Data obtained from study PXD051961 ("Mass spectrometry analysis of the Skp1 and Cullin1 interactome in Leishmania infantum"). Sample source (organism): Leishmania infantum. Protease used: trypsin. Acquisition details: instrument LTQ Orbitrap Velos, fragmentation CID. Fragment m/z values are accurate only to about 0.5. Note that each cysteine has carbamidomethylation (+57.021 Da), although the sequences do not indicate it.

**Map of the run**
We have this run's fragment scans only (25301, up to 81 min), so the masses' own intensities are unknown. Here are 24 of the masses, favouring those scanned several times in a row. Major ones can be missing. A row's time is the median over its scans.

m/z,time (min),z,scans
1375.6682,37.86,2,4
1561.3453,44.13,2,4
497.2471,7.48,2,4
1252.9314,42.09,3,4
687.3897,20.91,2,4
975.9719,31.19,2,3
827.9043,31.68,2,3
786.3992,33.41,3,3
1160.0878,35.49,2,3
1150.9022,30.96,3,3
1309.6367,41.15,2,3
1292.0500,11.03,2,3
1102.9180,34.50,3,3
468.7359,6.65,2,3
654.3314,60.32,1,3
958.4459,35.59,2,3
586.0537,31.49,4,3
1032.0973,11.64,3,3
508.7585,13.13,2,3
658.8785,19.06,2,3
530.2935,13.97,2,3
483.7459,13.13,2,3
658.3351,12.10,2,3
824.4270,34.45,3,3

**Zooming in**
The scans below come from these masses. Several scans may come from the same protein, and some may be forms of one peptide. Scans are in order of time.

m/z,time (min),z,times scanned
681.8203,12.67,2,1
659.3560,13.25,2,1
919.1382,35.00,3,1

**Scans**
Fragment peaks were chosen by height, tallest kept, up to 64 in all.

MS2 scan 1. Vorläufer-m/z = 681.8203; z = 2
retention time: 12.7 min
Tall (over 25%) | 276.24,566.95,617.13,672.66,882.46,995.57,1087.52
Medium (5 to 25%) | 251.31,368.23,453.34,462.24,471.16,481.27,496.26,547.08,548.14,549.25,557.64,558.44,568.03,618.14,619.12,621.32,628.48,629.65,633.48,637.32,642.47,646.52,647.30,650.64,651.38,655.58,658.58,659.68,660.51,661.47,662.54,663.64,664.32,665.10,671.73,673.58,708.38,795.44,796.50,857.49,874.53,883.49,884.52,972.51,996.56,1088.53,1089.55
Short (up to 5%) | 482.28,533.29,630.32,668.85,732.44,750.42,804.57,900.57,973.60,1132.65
Putative IDs: {"TEHLSSSMVDTR": "confident"}
Source protein: Putative 40S ribosomal protein S18 (LINJ_36_0990, A4ICP1)
Fragment annotation: y2 at 276.24, y5 at 621.32, y6 at 708.38, y7 at 795.44, y8 at 882.46, y9 at 995.57, y10 at 1132.65, y10 2+ at 566.95, b3 at 368.23, b4 at 481.27, b9 at 972.51, b10 at 1087.52, b6-H2O at 637.32, a4 at 453.34, p-H2O 2+ at 672.66, b4 isotope at 482.28, y7 isotope at 796.50, y8 isotope at 883.49, b9 isotope at 973.60, y9 isotope at 996.56, b10 isotope at 1088.53

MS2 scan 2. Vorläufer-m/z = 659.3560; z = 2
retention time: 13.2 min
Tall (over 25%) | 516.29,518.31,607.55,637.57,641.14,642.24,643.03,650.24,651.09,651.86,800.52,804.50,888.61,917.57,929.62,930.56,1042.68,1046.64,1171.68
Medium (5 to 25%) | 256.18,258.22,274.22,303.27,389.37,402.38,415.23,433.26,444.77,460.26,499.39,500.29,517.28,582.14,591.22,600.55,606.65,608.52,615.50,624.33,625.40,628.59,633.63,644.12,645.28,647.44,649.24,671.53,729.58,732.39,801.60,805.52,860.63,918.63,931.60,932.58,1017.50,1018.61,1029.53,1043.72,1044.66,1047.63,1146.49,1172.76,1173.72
Putative IDs: {"RAGTLTAEELEK": "confident"}
Source protein: Putative 40S ribosomal protein S18 (LINJ_36_0990, A4ICP1)
Fragment annotation: y3 at 389.37, y4 at 518.31, y5 at 647.44, y8 at 932.58, b5 at 499.39, b6 at 600.55, b7 at 671.53, b8 at 800.52, b9 at 929.62, b10 at 1042.68, b11 at 1171.68, y2-H2O at 258.22, p-H2O 2+ at 650.24, b8 isotope at 801.60, b9 isotope at 930.56, b10 isotope at 1043.72, b11 isotope at 1172.76

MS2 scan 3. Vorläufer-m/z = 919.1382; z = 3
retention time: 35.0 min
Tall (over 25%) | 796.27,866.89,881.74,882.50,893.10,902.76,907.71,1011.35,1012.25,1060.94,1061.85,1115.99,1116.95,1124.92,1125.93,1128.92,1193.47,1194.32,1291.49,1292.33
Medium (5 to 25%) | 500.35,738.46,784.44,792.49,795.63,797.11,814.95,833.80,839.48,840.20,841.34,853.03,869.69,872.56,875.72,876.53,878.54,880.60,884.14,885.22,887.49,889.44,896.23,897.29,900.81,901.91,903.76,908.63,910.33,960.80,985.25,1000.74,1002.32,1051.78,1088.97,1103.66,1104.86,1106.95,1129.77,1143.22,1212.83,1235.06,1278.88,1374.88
Putative IDs: {"ISGLHQVTELGSELVRDEYEPIDR": "probable"}
Source protein: Alba_-_putative (LINF_340031800, A0A6L0XNY9)
Fragment annotation: y4 at 500.35, y6 at 792.49, y14 2+ at 839.48, y15 2+ at 896.23, y16 2+ at 960.80, y17 2+ at 1011.35, y18 2+ at 1060.94, y19 2+ at 1124.92, y20 2+ at 1193.47, y23 3+ at 881.74, b20 2+ at 1128.92, y10 or b23 2+ at 1291.49

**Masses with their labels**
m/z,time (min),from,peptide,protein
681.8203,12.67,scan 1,TEHLSSSMVDTR,Putative 40S ribosomal protein S18 (A4ICP1)
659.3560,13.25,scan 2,RAGTLTAEELEK,Putative 40S ribosomal protein S18 (A4ICP1)
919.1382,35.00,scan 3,ISGLHQVTELGSELVRDEYEPIDR,Alba_-_putative (A0A6L0XNY9)

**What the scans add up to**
- Scans 1 and 2: 2 peptides of Putative 40S ribosomal protein S18 (LINJ_36_0990, A4ICP1). These scans cover residues 69-80 and 109-120 of its 166 residues.